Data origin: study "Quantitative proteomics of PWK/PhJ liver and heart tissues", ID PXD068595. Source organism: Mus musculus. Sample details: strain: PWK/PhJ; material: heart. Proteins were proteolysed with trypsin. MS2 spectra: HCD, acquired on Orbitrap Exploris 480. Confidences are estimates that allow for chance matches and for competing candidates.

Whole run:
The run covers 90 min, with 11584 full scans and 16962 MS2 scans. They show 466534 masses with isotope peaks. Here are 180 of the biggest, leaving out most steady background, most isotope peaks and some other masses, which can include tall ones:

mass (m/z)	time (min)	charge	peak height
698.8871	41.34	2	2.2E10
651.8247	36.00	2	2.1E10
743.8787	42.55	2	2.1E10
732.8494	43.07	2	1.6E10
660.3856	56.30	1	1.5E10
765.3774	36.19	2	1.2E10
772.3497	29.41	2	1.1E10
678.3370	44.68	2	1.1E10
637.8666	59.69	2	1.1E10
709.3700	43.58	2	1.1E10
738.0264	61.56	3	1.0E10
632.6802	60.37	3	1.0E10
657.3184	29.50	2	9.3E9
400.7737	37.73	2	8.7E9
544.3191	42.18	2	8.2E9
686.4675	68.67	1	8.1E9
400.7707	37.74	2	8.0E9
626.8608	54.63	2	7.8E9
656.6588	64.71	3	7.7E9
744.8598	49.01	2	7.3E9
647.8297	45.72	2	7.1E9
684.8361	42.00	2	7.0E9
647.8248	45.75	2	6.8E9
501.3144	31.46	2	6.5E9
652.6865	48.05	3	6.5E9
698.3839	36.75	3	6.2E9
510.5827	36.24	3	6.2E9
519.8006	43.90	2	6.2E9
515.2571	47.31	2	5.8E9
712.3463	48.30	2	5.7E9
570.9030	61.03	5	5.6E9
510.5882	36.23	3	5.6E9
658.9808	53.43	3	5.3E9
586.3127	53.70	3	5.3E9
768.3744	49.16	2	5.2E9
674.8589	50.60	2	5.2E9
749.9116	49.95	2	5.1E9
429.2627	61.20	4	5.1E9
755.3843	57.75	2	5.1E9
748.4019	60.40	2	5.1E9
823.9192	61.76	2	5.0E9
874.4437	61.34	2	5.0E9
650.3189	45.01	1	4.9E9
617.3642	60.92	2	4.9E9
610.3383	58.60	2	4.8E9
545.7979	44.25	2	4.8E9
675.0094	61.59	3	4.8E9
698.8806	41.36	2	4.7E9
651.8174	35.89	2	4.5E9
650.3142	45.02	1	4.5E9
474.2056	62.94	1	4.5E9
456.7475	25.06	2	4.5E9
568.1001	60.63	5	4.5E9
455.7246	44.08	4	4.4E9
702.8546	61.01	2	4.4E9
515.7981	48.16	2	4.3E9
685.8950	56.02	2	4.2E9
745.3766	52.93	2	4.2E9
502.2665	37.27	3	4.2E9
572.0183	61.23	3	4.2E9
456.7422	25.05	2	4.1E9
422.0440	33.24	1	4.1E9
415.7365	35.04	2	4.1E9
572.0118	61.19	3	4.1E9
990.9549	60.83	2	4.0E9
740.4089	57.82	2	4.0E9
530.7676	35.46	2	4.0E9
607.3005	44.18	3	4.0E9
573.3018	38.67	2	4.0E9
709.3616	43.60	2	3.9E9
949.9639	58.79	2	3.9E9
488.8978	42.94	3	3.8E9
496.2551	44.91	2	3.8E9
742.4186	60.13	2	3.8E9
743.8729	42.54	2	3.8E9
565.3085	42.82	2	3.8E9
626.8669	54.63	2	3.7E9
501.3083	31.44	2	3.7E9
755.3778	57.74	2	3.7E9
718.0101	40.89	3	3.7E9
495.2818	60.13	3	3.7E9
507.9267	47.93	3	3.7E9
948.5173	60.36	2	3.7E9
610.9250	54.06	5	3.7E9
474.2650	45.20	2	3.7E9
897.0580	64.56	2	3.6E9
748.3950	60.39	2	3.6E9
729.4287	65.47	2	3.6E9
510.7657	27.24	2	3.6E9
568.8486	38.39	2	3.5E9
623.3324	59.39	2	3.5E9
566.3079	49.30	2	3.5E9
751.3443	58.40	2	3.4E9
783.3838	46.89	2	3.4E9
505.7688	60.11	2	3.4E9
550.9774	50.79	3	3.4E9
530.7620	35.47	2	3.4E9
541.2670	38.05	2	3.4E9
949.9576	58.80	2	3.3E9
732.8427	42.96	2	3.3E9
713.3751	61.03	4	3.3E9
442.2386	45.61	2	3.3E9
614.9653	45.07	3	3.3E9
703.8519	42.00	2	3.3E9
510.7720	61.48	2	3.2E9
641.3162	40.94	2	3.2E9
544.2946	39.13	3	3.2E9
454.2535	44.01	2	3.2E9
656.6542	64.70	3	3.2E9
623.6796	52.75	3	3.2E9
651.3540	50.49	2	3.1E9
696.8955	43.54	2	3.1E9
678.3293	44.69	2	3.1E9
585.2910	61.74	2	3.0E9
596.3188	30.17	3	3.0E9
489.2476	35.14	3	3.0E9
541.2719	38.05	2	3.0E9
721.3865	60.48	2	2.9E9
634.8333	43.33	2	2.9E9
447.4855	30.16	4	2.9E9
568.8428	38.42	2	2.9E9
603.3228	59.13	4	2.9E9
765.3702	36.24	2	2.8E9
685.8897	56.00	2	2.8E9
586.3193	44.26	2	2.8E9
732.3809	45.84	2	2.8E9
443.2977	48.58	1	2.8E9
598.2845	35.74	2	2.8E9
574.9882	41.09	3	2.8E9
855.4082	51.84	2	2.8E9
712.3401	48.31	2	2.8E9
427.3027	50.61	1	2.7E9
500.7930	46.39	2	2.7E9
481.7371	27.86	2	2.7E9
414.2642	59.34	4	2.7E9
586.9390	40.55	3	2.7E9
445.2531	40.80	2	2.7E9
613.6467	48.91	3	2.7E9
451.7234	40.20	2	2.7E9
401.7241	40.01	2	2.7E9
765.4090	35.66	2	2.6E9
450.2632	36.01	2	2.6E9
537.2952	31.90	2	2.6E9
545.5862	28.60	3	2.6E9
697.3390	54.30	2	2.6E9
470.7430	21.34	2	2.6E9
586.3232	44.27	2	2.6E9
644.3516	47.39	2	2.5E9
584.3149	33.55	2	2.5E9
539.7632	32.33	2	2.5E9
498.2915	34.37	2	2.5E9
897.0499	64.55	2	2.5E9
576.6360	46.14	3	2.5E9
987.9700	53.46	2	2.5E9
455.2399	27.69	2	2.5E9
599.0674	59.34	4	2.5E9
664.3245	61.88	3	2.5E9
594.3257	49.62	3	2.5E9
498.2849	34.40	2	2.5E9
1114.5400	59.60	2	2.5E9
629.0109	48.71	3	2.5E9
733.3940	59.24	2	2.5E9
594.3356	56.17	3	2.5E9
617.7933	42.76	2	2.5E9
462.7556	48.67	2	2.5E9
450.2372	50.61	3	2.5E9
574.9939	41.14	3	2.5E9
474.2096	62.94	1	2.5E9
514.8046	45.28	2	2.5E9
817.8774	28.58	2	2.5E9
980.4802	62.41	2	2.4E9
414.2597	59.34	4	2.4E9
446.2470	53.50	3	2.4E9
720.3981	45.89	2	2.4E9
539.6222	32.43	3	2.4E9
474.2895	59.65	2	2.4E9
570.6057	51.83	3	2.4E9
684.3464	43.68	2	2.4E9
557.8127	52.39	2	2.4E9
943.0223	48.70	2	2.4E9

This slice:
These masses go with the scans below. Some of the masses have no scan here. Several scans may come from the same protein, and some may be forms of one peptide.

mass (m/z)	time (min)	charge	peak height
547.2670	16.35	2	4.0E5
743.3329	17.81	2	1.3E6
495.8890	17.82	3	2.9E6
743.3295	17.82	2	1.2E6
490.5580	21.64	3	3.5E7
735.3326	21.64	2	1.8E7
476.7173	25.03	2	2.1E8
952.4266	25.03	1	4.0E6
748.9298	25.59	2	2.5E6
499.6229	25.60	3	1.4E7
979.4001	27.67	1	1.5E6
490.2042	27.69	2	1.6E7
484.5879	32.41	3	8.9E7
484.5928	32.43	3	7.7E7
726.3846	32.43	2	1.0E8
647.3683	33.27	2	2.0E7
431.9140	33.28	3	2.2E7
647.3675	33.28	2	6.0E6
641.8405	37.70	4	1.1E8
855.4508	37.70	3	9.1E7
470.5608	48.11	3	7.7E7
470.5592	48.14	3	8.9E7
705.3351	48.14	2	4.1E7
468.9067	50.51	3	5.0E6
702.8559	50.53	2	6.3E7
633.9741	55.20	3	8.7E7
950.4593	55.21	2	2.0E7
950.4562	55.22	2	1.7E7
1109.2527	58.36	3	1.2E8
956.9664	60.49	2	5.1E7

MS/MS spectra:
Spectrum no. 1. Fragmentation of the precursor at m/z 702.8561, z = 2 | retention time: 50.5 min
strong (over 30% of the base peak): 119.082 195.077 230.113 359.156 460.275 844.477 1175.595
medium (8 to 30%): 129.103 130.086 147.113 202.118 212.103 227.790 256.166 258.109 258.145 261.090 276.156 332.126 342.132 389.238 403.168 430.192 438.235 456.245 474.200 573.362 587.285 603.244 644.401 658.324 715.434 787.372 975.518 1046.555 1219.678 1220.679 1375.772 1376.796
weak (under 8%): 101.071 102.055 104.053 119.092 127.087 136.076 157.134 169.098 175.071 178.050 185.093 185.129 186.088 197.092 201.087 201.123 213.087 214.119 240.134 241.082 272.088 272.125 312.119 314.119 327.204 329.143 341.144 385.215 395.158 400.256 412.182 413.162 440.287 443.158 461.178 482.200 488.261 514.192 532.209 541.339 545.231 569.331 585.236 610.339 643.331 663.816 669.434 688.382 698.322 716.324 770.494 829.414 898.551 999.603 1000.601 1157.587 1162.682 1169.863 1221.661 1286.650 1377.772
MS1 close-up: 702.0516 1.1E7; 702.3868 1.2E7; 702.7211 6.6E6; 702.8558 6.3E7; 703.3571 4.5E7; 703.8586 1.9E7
Annotation:
- 147.113: y1
- 276.156: y2
- 389.238: y3
- 460.275: y4
- 573.362: y5
- 644.401: y6
- 715.434: y7
- 844.477: y8
- 975.518: y9
- 488.261: y9++
- 1046.555: y10
- 1175.595: y11
- 230.113: b2
- 359.156: b3
- 430.192: b4
- 129.103: y1-H2O
- 130.086: y1-NH3
- 258.145: y2-H2O
- 1157.587: y11-H2O
- 643.331: y12-H2O++
- 212.103: b2-H2O
- 213.087: b2-NH3
- 341.144: b3-H2O
- 342.132: b3-NH3
- 412.182: b4-H2O
- 413.162: b4-NH3
- 202.118: a2
- 157.134: int(AL-CO)
- 185.129: int(AL)
- 201.087: int(EA)
- 256.166: int(AAL)
- 258.109: int(QE)
- 261.090: int(ME)
- 272.125: int(EAA)
- 314.119: int(EAM-H2O)
- 327.204: int(AALA)
- 329.143: int(QEA)
- 332.126: int(EAM)
- 101.071: imm Q
- 102.055: imm E
- 104.053: imm M
Peptide call: TQEAMEAALALEK
Certainty: 0.99
Other candidates: none found

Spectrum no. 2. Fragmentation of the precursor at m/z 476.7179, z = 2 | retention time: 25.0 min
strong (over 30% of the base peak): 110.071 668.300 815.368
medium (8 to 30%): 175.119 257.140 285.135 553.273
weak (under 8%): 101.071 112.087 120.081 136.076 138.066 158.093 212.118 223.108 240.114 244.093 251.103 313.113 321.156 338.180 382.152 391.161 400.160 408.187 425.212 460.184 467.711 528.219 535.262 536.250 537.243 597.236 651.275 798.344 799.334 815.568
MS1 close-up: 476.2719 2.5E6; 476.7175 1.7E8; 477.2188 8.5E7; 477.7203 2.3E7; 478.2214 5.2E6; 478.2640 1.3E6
Annotation:
- 175.119: y1
- 338.180: y2
- 425.212: y3
- 553.273: y4
- 668.300: y5
- 815.368: y6
- 408.187: y6++
- 285.135: b2
- 400.160: b3
- 528.219: b4
- 158.093: y1-NH3
- 321.156: y2-NH3
- 535.262: y4-H2O
- 536.250: y4-NH3
- 651.275: y5-NH3
- 798.344: y6-NH3
- 382.152: b3-H2O
- 597.236: b5-H2O
- 257.140: a2
- 467.711: precursor-H2O++
- 223.108: int(SY-CO)
- 244.093: int(DQ)
- 251.103: int(SY)
- 391.161: int(FDQ)
- 101.071: imm Q
- 110.071: imm H
- 112.087: imm R-NH3
- 120.081: imm F
- 136.076: imm Y
Peptide call: HFDQSYR
Certainty: 0.99
Other candidates: none found

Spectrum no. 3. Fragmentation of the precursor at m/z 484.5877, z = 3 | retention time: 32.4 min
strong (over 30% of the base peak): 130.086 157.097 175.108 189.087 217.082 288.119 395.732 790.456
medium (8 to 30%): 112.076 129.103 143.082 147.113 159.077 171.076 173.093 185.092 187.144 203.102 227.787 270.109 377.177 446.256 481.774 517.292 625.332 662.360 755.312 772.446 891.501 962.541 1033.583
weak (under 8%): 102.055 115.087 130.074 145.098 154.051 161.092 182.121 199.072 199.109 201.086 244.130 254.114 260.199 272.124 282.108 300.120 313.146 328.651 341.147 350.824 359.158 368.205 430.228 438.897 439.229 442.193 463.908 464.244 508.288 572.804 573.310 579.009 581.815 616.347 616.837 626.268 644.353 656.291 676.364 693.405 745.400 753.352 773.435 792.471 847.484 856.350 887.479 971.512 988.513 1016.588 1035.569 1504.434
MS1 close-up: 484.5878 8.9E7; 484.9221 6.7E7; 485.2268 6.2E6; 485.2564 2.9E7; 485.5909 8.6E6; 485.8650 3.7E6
Annotation:
- 147.113: y1
- 260.199: y2
- 693.405: y5
- 790.456: y6
- 395.732: y6++
- 891.501: y7
- 446.256: y7++
- 962.541: y8
- 481.774: y8++
- 1033.583: y9
- 517.292: y9++
- 581.815: y10++
- 625.332: y11++
- 203.102: b2
- 129.103: y1-H2O
- 130.086: y1-NH3
- 773.435: y6-NH3
- 508.288: y9-H2O++
- 572.804: y10-H2O++
- 185.092: b2-H2O
- 272.124: b3-H2O
- 175.108: a2
- 115.087: int(AA-CO)
- 143.082: int(AA)
- 145.098: int(AT-CO)
- 161.092: int(TS-CO)
- 171.076: int(TS-H2O)
- 173.093: int(AT)
- 189.087: int(TS)
- 199.072: int(SE-H2O)
- 199.109: int(TP)
- 201.086: int(EA)
- 217.082: int(SE)
- 244.130: int(AAT)
- 270.109: int(SEA-H2O)
- 288.119: int(SEA)
- 359.158: int(SEAA)
- 368.205: int(PNR)
- 644.353: int(PNRYL)
- 102.055: imm E
Peptide call: TTSEAATPNRYLK
Certainty: 0.99
Other candidates: none found

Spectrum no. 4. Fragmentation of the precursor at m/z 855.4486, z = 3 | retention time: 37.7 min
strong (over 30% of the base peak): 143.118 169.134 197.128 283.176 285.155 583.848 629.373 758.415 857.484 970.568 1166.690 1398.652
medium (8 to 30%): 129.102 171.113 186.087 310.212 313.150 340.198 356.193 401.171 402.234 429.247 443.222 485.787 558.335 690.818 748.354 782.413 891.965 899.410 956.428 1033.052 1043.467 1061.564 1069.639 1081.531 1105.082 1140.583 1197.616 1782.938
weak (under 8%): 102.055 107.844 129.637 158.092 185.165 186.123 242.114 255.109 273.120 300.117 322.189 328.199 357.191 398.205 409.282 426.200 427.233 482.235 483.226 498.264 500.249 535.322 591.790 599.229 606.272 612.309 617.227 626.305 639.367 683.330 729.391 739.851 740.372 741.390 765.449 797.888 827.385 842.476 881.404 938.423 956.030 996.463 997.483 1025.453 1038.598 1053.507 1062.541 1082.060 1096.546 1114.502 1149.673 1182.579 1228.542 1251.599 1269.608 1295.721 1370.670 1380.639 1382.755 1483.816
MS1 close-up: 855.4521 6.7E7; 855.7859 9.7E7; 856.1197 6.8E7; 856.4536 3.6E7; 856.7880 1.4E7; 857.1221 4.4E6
Annotation:
- 402.234: y4
- 558.335: y5
- 629.373: y6
- 758.415: y7
- 857.484: y8
- 429.247: y8++
- 970.568: y9
- 485.787: y9++
- 1069.639: y10
- 535.322: y10++
- 1166.690: y11
- 583.848: y11++
- 1295.721: y12
- 1382.755: y13
- 1483.816: y14
- 1782.938: y17
- 891.965: y17++
- 1033.052: y20++
- 1061.564: y21++
- 1105.082: y22++
- 1140.583: y23++
- 1197.616: y24++
- 171.113: b2
- 285.155: b3
- 356.193: b4
- 443.222: b5
- 500.249: b6
- 782.413: b9
- 1081.531: b12
- 1182.579: b13
- 591.790: b13++
- 1269.608: b14
- 1398.652: b15
- 748.354: b16++
- 797.888: b17++
- 1082.060: b22++
- 129.102: y1-H2O
- 741.390: y7-NH3
- 1149.673: y11-NH3
- 639.367: y12-H2O++
- 426.200: b5-NH3
- 482.235: b6-H2O
- 483.226: b6-NH3
- 1251.599: b14-H2O
- 626.305: b14-H2O++
- 1380.639: b15-H2O
- 690.818: b15-H2O++
- 739.851: b16-NH3++
- 143.118: a2
- 328.199: a4
- 158.092: int(NA-CO)
- 169.134: int(PV-CO)
- 186.087: int(NA)
- 186.123: int(GK)
- 197.128: int(PV)
- 242.114: int(SGP)
- 255.109: int(NAS-H2O)
- 273.120: int(NAS)
- 283.176: int(PGK)
- 300.117: int(PSD)
- 310.212: int(PVL)
- 313.150: int(ASGP)
- 340.198: int(GPGK)
- 409.282: int(PVLV)
- 102.055: imm E
Peptide call: AVNASGPGKPSDTSEPVLVEARPGTK
Certainty: 0.99
Other candidates: none found

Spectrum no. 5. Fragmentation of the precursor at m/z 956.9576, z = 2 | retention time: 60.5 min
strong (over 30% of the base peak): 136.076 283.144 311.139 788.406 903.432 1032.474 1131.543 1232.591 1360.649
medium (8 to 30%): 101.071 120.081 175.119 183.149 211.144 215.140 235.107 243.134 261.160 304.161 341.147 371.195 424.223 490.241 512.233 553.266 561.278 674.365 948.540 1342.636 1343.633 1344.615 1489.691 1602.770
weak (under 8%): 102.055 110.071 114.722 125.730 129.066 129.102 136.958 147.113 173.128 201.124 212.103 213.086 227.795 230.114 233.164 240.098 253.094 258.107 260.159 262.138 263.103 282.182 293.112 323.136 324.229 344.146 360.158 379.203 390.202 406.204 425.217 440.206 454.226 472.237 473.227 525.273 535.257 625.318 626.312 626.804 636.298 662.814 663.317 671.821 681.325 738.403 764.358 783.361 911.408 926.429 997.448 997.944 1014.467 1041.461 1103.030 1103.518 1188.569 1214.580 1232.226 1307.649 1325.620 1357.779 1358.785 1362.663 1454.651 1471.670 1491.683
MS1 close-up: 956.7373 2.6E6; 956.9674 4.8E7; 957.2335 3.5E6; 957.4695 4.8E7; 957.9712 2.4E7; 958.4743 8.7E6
Annotation:
- 175.119: y1
- 304.161: y2
- 490.241: y3
- 561.278: y4
- 674.365: y5
- 788.406: y6
- 903.432: y7
- 1032.474: y8
- 1131.543: y9
- 1232.591: y10
- 1360.649: y11
- 1489.691: y12
- 1602.770: y13
- 311.139: b2
- 424.223: b3
- 553.266: b4
- 681.325: b5
- 1014.467: y8-H2O
- 1214.580: y10-H2O
- 1342.636: y11-H2O
- 1343.633: y11-NH3
- 671.821: y11-H2O++
- 1471.670: y12-H2O
- 535.257: b4-H2O
- 663.317: b5-H2O
- 764.358: b6-H2O
- 283.144: a2
- 525.273: a4
- 173.128: int(TV-CO)
- 201.124: int(TV)
- 212.103: int(QT-H2O)
- 215.140: int(LE-CO)
- 230.114: int(QT)
- 233.164: int(FL-CO)
- 240.098: int(EQ-H2O)
- 243.134: int(LE)
- 258.107: int(EQ)
- 261.160: int(FL)
- 344.146: int(VED)
- 371.195: int(LEQ)
- 390.202: int(FLE)
- 472.237: int(LEQT)
- 101.071: imm Q
- 102.055: imm E
- 120.081: imm F
- 136.076: imm Y
Peptide call: YFLEQTVEDNLAWER
Certainty: 0.99
Other candidates: none found

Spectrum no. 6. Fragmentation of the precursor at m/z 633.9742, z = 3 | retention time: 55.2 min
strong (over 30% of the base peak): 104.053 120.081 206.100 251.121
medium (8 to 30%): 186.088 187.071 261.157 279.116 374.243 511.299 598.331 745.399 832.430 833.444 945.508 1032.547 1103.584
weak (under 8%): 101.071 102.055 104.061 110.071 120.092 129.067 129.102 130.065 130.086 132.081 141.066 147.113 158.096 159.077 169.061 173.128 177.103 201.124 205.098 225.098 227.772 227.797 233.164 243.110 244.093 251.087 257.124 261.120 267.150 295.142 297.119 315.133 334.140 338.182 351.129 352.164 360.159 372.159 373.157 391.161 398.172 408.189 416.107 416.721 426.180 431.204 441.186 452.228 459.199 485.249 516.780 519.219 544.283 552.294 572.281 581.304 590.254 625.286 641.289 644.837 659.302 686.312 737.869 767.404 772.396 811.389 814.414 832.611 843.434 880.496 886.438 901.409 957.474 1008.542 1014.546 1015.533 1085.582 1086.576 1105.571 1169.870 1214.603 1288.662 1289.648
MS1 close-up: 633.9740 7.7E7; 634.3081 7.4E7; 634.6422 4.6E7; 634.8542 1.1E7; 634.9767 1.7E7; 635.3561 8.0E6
Annotation:
- 147.113: y1
- 261.157: y2
- 374.243: y3
- 511.299: y4
- 598.331: y5
- 745.399: y6
- 832.430: y7
- 416.721: y7++
- 945.508: y8
- 1032.547: y9
- 516.780: y9++
- 1103.584: y10
- 552.294: y10++
- 1288.662: y12
- 644.837: y12++
- 737.869: y14++
- 279.116: b2
- 426.180: b3
- 129.102: y1-H2O
- 130.086: y1-NH3
- 581.304: y5-NH3
- 814.414: y7-H2O
- 1014.546: y9-H2O
- 1015.533: y9-NH3
- 1085.582: y10-H2O
- 1214.603: y11-NH3
- 251.121: a2
- 141.066: int(AS-H2O)
- 159.077: int(AS)
- 169.061: int(GE-H2O)
- 173.128: int(SL-CO)
- 177.103: int(FG-CO)
- 186.088: int(GQ)
- 187.071: int(GE)
- 201.124: int(SL)
- 205.098: int(FG)
- 225.098: int(SH)
- 244.093: int(GEG)
- 257.124: int(GQA)
- 267.150: int(FF-CO)
- 295.142: int(FF)
- 334.140: int(FGE)
- 338.182: int(SHL)
- 352.164: int(FFG)
- 391.161: int(FGEG)
- 452.228: int(SHLN)
- 459.199: int(SFSH)
- 485.249: int(FSHL)
- 101.071: imm Q
- 102.055: imm E
- 104.053: imm M
- 110.071: imm H
- 120.081: imm F
- 1086.576: y10-H2O isotope
Peptide call: MFFGEGQASLSFSHLNK
Certainty: 0.99
Other candidates: none found

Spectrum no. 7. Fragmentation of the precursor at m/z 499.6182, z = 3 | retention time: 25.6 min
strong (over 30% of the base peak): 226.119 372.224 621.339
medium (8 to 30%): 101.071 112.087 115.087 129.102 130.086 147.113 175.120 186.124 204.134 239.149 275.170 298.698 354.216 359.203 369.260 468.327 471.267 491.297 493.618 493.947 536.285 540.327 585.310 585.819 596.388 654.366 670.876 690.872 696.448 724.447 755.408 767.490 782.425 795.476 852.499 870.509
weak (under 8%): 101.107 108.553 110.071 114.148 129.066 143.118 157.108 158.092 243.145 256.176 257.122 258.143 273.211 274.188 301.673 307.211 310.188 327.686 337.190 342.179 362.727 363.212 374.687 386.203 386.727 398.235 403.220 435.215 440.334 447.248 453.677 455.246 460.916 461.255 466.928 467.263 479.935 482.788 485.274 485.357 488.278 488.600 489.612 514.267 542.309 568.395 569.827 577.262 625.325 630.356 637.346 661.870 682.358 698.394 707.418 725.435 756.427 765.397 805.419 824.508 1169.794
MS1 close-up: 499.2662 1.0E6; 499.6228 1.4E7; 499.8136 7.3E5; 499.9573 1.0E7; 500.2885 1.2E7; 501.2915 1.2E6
Annotation:
- 175.120: y1
- 359.203: y3
- 301.673: y5++
- 386.727: y7++
- 536.285: y10++
- 585.819: y11++
- 621.339: y12++
- 256.176: b2
- 540.327: b5
- 654.366: b6
- 327.686: b6++
- 363.212: b7++
- 782.425: b8
- 569.827: b11++
- 661.870: b13++
- 157.108: y1-H2O
- 158.092: y1-NH3
- 342.179: y3-NH3
- 585.310: y5-NH3
- 698.394: y6-NH3
- 755.408: y7-NH3
- 690.872: y13-NH3++
- 239.149: b2-NH3
- 310.188: b3-NH3
- 637.346: b6-NH3
- 765.397: b8-NH3
- 493.618: precursor-H2O+++
- 493.947: precursor-NH3+++
- 258.143: int(GIS)
- 112.087: imm R-NH3
Peptide call: VRAVNNAGISRPSR
Certainty: 0.99
Other candidates: none found
Likely also present: RLVVQQAGK, 2+, precursor 499.81. Ions: y1 147.113, y2 204.134, y3 275.170, b3 369.260, b4 468.327, b5 596.388, y6 630.356, b6 724.447, b8 852.499

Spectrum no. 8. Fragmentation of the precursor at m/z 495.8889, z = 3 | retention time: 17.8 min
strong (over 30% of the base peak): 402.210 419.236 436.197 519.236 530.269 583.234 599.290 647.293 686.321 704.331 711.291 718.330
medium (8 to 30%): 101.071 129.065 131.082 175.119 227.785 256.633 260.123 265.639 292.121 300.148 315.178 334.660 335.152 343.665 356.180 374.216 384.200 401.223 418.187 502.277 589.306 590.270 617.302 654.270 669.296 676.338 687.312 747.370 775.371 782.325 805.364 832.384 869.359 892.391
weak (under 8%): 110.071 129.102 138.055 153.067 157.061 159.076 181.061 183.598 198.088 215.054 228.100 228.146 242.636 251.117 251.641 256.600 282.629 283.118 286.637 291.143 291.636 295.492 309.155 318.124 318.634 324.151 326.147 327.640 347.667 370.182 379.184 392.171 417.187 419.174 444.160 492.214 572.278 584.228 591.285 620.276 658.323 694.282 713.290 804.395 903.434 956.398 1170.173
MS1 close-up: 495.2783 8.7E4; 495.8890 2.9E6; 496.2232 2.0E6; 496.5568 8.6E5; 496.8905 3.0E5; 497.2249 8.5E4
Annotation:
- 175.119: y1
- 335.152: y2
- 436.197: y3
- 583.234: y4
- 292.121: y4++
- 654.270: y5
- 327.640: y5++
- 711.291: y6
- 782.325: y7
- 869.359: y8
- 956.398: y9
- 228.146: b2
- 315.178: b3
- 402.210: b4
- 530.269: b5
- 265.639: b5++
- 617.302: b6
- 309.155: b6++
- 704.331: b7
- 775.371: b8
- 832.384: b9
- 903.434: b10
- 318.124: y2-NH3
- 418.187: y3-H2O
- 419.174: y3-NH3
- 519.236: y4-CH4SO
- 260.123: y4-CH4SO++
- 283.118: y4-H2O++
- 590.270: y5-CH4SO
- 318.634: y5-H2O++
- 647.293: y6-CH4SO
- 718.330: y7-CH4SO
- 805.364: y8-CH4SO
- 892.391: y9-CH4SO
- 384.200: b4-H2O
- 256.633: b5-H2O++
- 599.290: b6-H2O
- 300.148: b6-H2O++
- 686.321: b7-H2O
- 687.312: b7-NH3
- 343.665: b7-H2O++
- 379.184: b8-H2O++
- 374.216: a4
- 502.277: a5
- 589.306: a6
- 676.338: a7
- 804.395: a9
- 129.065: int(AG)
- 131.082: int(AS-CO)
- 159.076: int(AS)
- 101.071: imm Q
Peptide call: RASSQSSAGAM[Oxidation]TC[Carbamidomethyl]R
Certainty: 0.99
Other candidates: none found

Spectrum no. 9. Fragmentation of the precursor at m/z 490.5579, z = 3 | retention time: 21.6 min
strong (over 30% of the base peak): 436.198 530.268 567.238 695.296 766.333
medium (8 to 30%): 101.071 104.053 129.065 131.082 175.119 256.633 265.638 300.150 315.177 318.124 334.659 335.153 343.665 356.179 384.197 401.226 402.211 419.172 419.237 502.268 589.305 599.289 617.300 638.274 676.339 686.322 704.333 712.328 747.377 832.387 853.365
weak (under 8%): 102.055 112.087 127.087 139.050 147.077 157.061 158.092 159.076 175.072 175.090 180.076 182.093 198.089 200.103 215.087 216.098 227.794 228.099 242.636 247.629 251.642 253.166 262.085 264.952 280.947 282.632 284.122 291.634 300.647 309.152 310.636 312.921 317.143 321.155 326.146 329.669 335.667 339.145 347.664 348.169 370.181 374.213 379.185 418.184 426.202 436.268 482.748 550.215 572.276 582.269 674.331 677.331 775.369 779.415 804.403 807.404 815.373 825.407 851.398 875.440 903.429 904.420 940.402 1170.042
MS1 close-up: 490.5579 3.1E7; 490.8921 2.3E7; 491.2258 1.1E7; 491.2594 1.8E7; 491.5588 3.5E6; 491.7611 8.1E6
Compared with scan 8, the neutral mass is about 15.99 Da lighter. Shared peaks include scan 8's b6++, b7, b8, b9, b10, y1, y2 and y3. Shifted by that mass, divided by the ion's charge: scan 8's y4 to 567.238, y4++ to 284.122, y5 to 638.274, y6 to 695.296, y7 to 766.333.
Annotation:
- 175.119: y1
- 335.153: y2
- 436.198: y3
- 567.238: y4
- 284.122: y4++
- 638.274: y5
- 695.296: y6
- 766.333: y7
- 853.365: y8
- 940.402: y9
- 315.177: b3
- 158.092: b3++
- 402.211: b4
- 530.268: b5
- 265.638: b5++
- 617.300: b6
- 309.152: b6++
- 704.333: b7
- 775.369: b8
- 832.387: b9
- 903.429: b10
- 318.124: y2-NH3
- 418.184: y3-H2O
- 419.172: y3-NH3
- 550.215: y4-NH3
- 310.636: y5-H2O++
- 339.145: y6-H2O++
- 384.197: b4-H2O
- 256.633: b5-H2O++
- 599.289: b6-H2O
- 300.150: b6-H2O++
- 686.322: b7-H2O
- 343.665: b7-H2O++
- 379.185: b8-H2O++
- 374.213: a4
- 589.305: a6
- 676.339: a7
- 747.377: a8
- 129.065: int(AG)
- 131.082: int(AS-CO)
- 147.077: int(SS-CO)
- 157.061: int(SS-H2O)
- 159.076: int(AS)
- 175.072: int(SS)
- 198.089: int(SQ-H2O)
- 200.103: int(AGA)
- 216.098: int(SQ)
- 262.085: int(TC[Carbamidomethyl])
- 101.071: imm Q
- 104.053: imm M
- 112.087: imm R-NH3
Peptide call: RASSQSSAGAMTC[Carbamidomethyl]R
Certainty: 0.99
Other candidates: none found

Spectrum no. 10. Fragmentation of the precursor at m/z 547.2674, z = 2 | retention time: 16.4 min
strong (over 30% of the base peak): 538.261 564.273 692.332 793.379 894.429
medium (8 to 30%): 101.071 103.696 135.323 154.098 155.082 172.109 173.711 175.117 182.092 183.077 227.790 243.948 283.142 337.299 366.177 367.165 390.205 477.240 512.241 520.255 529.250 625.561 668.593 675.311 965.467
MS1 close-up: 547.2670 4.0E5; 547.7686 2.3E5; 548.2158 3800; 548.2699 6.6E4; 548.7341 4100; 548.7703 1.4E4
Annotation:
- 175.117: y1
- 390.205: y3
- 477.240: y4
- 564.273: y5
- 692.332: y6
- 793.379: y7
- 894.429: y8
- 965.467: y9
- 675.311: y6-NH3
- 182.092: b2-H2O
- 183.077: b2-NH3
- 283.142: b3-H2O
- 512.241: b5-H2O
- 101.071: a1
- 172.109: a2
- 538.261: precursor-H2O++
Peptide call: QATTQSSSQR
Certainty: 0.99
Other candidates: none found

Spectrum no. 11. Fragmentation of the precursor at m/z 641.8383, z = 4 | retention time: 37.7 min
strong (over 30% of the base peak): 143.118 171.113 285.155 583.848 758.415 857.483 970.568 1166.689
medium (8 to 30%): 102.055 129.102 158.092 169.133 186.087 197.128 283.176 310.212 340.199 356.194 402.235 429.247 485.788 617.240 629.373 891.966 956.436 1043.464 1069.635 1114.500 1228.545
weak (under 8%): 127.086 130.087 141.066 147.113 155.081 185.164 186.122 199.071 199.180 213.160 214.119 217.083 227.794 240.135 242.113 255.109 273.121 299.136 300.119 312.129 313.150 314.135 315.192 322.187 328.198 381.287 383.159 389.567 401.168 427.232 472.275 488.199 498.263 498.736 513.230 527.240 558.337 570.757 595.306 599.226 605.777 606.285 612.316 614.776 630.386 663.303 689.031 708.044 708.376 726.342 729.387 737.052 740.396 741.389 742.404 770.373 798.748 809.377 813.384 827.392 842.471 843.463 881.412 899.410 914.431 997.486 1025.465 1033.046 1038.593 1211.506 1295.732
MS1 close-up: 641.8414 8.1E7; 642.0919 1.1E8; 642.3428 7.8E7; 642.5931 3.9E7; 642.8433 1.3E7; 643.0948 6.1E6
Same neutral mass as scan 4, at another charge and at about the same time. Shared peaks include that scan's y9, y9++, y10, y11, y11++, y12, y17++ and y20++.
Annotation:
- 147.113: y1
- 402.235: y4
- 558.337: y5
- 629.373: y6
- 315.192: y6++
- 758.415: y7
- 857.483: y8
- 429.247: y8++
- 970.568: y9
- 485.788: y9++
- 1069.635: y10
- 1166.689: y11
- 583.848: y11++
- 389.567: y11+++
- 1295.732: y12
- 742.404: y14++
- 891.966: y17++
- 1033.046: y20++
- 689.031: y20+++
- 708.044: y21+++
- 737.052: y22+++
- 798.748: y24+++
- 171.113: b2
- 285.155: b3
- 356.194: b4
- 129.102: y1-H2O
- 130.087: y1-NH3
- 741.389: y7-NH3
- 143.118: a2
- 328.198: a4
- 127.086: int(GP-CO)
- 155.081: int(GP)
- 158.092: int(NA-CO)
- 169.133: int(PV-CO)
- 185.164: int(VL-CO)
- 186.087: int(NA)
- 186.122: int(GK)
- 197.128: int(PV)
- 199.071: int(DT-H2O)
- 213.160: int(VL)
- 214.119: int(VN)
- 217.083: int(DT)
- 242.113: int(SGP)
- 255.109: int(NAS-H2O)
- 273.121: int(NAS)
- 283.176: int(PGK)
- 299.136: int(SGPG)
- 300.119: int(PSD)
- 310.212: int(PVL)
- 313.150: int(ASGP)
- 314.135: int(SEP)
- 340.199: int(GPGK)
- 401.168: int(PSDT)
- 488.199: int(PSDTS)
- 617.240: int(PSDTSE)
- 102.055: imm E
- 708.376: y21+++ isotope
Peptide call: AVNASGPGKPSDTSEPVLVEARPGTK
Certainty: 0.99
Other candidates: none found

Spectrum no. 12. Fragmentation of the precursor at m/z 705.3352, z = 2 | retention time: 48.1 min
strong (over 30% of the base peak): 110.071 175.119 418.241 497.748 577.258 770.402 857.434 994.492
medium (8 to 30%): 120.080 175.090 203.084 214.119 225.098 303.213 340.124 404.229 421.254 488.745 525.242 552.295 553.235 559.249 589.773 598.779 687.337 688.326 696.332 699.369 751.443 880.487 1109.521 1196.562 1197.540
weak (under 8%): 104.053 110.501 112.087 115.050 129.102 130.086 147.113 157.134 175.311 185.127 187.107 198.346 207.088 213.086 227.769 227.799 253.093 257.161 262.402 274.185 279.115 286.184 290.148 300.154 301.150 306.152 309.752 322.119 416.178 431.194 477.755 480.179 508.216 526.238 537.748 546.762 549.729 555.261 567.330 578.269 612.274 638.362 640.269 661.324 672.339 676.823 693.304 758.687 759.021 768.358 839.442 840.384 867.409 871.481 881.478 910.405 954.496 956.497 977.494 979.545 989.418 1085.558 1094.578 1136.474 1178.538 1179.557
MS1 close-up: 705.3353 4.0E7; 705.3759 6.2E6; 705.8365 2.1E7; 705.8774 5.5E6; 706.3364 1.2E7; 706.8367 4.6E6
Annotation:
- 175.119: y1
- 274.185: y2
- 421.254: y3
- 552.295: y4
- 699.369: y5
- 770.402: y6
- 857.434: y7
- 994.492: y8
- 497.748: y8++
- 1109.521: y9
- 555.261: y9++
- 1196.562: y10
- 598.779: y10++
- 676.823: y12++
- 115.050: b2
- 214.119: b3
- 301.150: b4
- 416.178: b5
- 553.235: b6
- 640.269: b7
- 989.418: b10
- 1136.474: b11
- 257.161: y2-NH3
- 404.229: y3-NH3
- 488.745: y8-H2O++
- 1178.538: y10-H2O
- 589.773: y10-H2O++
- 693.304: b8-H2O
- 525.242: a6
- 612.274: a7
- 696.332: precursor-H2O++
- 187.107: int(VS)
- 207.088: int(HS-H2O)
- 225.098: int(HS)
- 253.093: int(DH)
- 279.115: int(FM)
- 340.124: int(SDH)
- 104.053: imm M
- 110.071: imm H
- 112.087: imm R-NH3
- 120.080: imm F
Peptide call: GGVSDHSAFMFVR
Certainty: 0.99
Other candidates: none found
Likely also present: MALDVEIATYRK, 2+, precursor 705.38. Ions: y1 147.113, b2 203.084, y2 303.213, b4 431.194, y5 638.362, y6 751.443, y7 880.487, y9 1094.578

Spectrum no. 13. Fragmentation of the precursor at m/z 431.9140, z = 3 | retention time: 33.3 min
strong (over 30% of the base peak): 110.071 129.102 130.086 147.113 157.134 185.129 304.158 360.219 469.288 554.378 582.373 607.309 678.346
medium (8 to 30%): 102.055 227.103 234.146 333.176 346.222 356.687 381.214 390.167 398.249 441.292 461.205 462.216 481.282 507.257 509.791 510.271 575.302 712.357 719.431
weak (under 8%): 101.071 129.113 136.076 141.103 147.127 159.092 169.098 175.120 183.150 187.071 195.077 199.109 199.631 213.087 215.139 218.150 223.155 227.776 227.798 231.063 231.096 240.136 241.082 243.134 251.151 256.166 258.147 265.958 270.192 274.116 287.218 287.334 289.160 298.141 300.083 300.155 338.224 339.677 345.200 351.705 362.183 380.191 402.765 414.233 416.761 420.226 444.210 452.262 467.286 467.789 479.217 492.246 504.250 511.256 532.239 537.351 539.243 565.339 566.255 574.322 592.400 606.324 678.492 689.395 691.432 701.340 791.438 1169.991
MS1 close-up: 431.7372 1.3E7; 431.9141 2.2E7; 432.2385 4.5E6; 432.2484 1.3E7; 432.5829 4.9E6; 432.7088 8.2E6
Annotation:
- 147.113: y1
- 333.176: y3
- 462.216: y4
- 575.302: y5
- 712.357: y6
- 356.687: y6++
- 270.192: b2
- 398.249: b3
- 199.631: b3++
- 469.288: b4
- 582.373: b5
- 719.431: b6
- 360.219: b6++
- 416.761: b7++
- 481.282: b8++
- 509.791: b9++
- 129.102: y1-H2O
- 130.086: y1-NH3
- 258.147: y2-H2O
- 444.210: y4-H2O
- 452.262: b4-NH3
- 565.339: b5-NH3
- 351.705: b6-NH3++
- 129.113: a1
- 441.292: a4
- 554.378: a5
- 691.432: a6
- 300.155: int(LEG)
- 362.183: int(HLE-H2O)
- 380.191: int(HLE)
- 101.071: imm Q
- 102.055: imm E
- 110.071: imm H
Peptide call: RLQAIHLEGEK
Certainty: 0.99
Other candidates: none found
Likely also present: ALAPEYAK, 2+, precursor 431.74. Ions: b2 185.129, y2 218.150, b3 256.166, y3 381.214, y5 607.309, y6 678.346

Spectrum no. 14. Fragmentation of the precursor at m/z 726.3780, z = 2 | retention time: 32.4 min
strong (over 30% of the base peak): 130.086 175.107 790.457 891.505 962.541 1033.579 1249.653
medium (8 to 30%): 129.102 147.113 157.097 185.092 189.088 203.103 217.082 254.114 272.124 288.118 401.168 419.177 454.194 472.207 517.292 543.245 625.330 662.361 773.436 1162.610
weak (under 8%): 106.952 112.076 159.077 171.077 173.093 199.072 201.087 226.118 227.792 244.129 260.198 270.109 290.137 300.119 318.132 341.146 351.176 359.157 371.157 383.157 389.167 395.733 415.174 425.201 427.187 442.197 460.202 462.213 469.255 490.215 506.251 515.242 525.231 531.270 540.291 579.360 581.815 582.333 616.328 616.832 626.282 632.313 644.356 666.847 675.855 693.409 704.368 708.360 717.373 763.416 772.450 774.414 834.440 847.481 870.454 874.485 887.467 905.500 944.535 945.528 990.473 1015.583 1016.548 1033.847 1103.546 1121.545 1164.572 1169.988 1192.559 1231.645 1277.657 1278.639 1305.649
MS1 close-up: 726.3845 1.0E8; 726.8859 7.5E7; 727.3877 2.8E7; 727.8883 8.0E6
The same neutral mass as scan 3, in a different charge state and at about the same time. Shared peaks include that scan's y6, y6++, y7, y8, y9, y9++, y10++ and y11++.
Annotation:
- 147.113: y1
- 260.198: y2
- 579.360: y4
- 693.409: y5
- 790.457: y6
- 395.733: y6++
- 891.505: y7
- 962.541: y8
- 1033.579: y9
- 517.292: y9++
- 581.815: y10++
- 1249.653: y11
- 625.330: y11++
- 675.855: y12++
- 203.103: b2
- 290.137: b3
- 419.177: b4
- 490.215: b5
- 1192.559: b11
- 1305.649: b12
- 129.102: y1-H2O
- 130.086: y1-NH3
- 773.436: y6-NH3
- 874.485: y7-NH3
- 944.535: y8-H2O
- 1016.548: y9-NH3
- 1231.645: y11-H2O
- 616.328: y11-H2O++
- 666.847: y12-H2O++
- 185.092: b2-H2O
- 272.124: b3-H2O
- 401.168: b4-H2O
- 472.207: b5-H2O
- 543.245: b6-H2O
- 506.251: b10-H2O++
- 175.107: a2
- 1164.572: a11
- 717.373: precursor-H2O++
- 171.077: int(TS-H2O)
- 173.093: int(AT)
- 189.088: int(TS)
- 199.072: int(SE-H2O)
- 201.087: int(EA)
- 217.082: int(SE)
- 226.118: int(AAT-H2O)
- 244.129: int(AAT)
- 270.109: int(SEA-H2O)
- 288.118: int(SEA)
- 300.119: int(TSE-H2O)
- 318.132: int(TSE)
- 359.157: int(SEAA)
- 389.167: int(TSEA)
- 469.255: int(TPNR)
- 531.270: int(PNRY)
- 644.356: int(PNRYL)
- 616.832: y11-H2O++ isotope
Peptide call: TTSEAATPNRYLK
Certainty: 0.99
Other candidates: none found

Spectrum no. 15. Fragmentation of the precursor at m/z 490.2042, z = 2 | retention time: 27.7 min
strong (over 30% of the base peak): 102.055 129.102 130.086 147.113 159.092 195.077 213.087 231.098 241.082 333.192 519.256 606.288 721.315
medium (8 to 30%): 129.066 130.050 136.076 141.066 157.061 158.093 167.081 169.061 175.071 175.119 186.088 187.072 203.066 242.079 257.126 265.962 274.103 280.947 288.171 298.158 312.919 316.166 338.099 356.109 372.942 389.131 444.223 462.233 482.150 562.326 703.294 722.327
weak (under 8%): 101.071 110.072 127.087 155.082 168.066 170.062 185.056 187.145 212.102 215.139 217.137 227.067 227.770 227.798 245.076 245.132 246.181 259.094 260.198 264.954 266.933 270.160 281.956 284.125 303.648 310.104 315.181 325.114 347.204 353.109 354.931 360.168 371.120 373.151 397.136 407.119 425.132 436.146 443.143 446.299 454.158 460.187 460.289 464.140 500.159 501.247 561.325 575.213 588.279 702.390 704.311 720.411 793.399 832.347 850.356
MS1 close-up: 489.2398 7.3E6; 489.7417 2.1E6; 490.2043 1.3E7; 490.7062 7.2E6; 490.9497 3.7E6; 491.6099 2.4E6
Annotation:
- 147.113: y1
- 333.192: y2
- 462.233: y3
- 519.256: y4
- 606.288: y5
- 303.648: y5++
- 721.315: y6
- 850.356: y7
- 259.094: b2
- 129.102: y1-H2O
- 130.086: y1-NH3
- 315.181: y2-H2O
- 316.166: y2-NH3
- 444.223: y3-H2O
- 501.247: y4-H2O
- 588.279: y5-H2O
- 832.347: y7-H2O
- 241.082: b2-H2O
- 356.109: b3-H2O
- 443.143: b4-H2O
- 500.159: b5-H2O
- 102.055: a1
- 231.098: a2
- 169.061: int(GE-H2O)
- 175.071: int(DS-CO)
- 185.056: int(DS-H2O)
- 187.072: int(GE)
- 203.066: int(DS)
- 227.067: int(ED-H2O)
- 245.076: int(ED)
- 274.103: int(SGE)
- 373.151: int(GEW)
- 389.131: int(EDSG)
- 159.092: imm W
Peptide call: EEDSGEWK
Certainty: 0.99
Other candidates: none found

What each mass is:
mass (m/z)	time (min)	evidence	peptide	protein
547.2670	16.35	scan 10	QATTQSSSQR	Myom2
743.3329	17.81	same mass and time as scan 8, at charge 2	RASSQSSAGAM[Oxidation]TC[Carbamidomethyl]R	Myom2
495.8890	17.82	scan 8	RASSQSSAGAM[Oxidation]TC[Carbamidomethyl]R	Myom2
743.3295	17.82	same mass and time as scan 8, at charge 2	RASSQSSAGAM[Oxidation]TC[Carbamidomethyl]R	Myom2
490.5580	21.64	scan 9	RASSQSSAGAMTC[Carbamidomethyl]R	Myom2
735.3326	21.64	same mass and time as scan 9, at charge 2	RASSQSSAGAMTC[Carbamidomethyl]R	Myom2
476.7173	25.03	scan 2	HFDQSYR	Myom2
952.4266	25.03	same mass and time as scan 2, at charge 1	HFDQSYR	Myom2
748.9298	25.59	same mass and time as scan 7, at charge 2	VRAVNNAGISRPSR	Myom2
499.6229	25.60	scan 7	VRAVNNAGISRPSR	Myom2
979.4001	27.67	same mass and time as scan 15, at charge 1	EEDSGEWK	Myom2
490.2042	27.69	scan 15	EEDSGEWK	Myom2
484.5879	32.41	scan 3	TTSEAATPNRYLK	Myom2
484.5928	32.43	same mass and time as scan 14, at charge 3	TTSEAATPNRYLK	Myom2
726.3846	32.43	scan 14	TTSEAATPNRYLK	Myom2
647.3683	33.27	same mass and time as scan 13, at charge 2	RLQAIHLEGEK	Myom2
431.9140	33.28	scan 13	RLQAIHLEGEK	Myom2
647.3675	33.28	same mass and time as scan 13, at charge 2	RLQAIHLEGEK	Myom2
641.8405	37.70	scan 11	AVNASGPGKPSDTSEPVLVEARPGTK	Myom2
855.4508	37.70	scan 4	AVNASGPGKPSDTSEPVLVEARPGTK	Myom2
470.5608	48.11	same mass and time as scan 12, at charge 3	GGVSDHSAFMFVR	Myom2
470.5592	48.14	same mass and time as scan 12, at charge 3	GGVSDHSAFMFVR	Myom2
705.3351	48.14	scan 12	GGVSDHSAFMFVR	Myom2
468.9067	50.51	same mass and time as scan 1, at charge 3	TQEAMEAALALEK	Ftl2
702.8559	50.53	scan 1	TQEAMEAALALEK	Ftl2
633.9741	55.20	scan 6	MFFGEGQASLSFSHLNK	Myom2
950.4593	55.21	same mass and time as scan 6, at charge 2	MFFGEGQASLSFSHLNK	Myom2
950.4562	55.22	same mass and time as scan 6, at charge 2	MFFGEGQASLSFSHLNK	Myom2
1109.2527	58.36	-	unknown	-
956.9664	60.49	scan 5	YFLEQTVEDNLAWER	a variant or close relative of Myom2

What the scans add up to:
- Scans 2, 3, 4, 5, 6, 7, 8, 9, 10, 11, 12, 13, 14 and 15: 11 peptides of Myomesin 2 (Myom2, Q14BI5) or of its close relatives.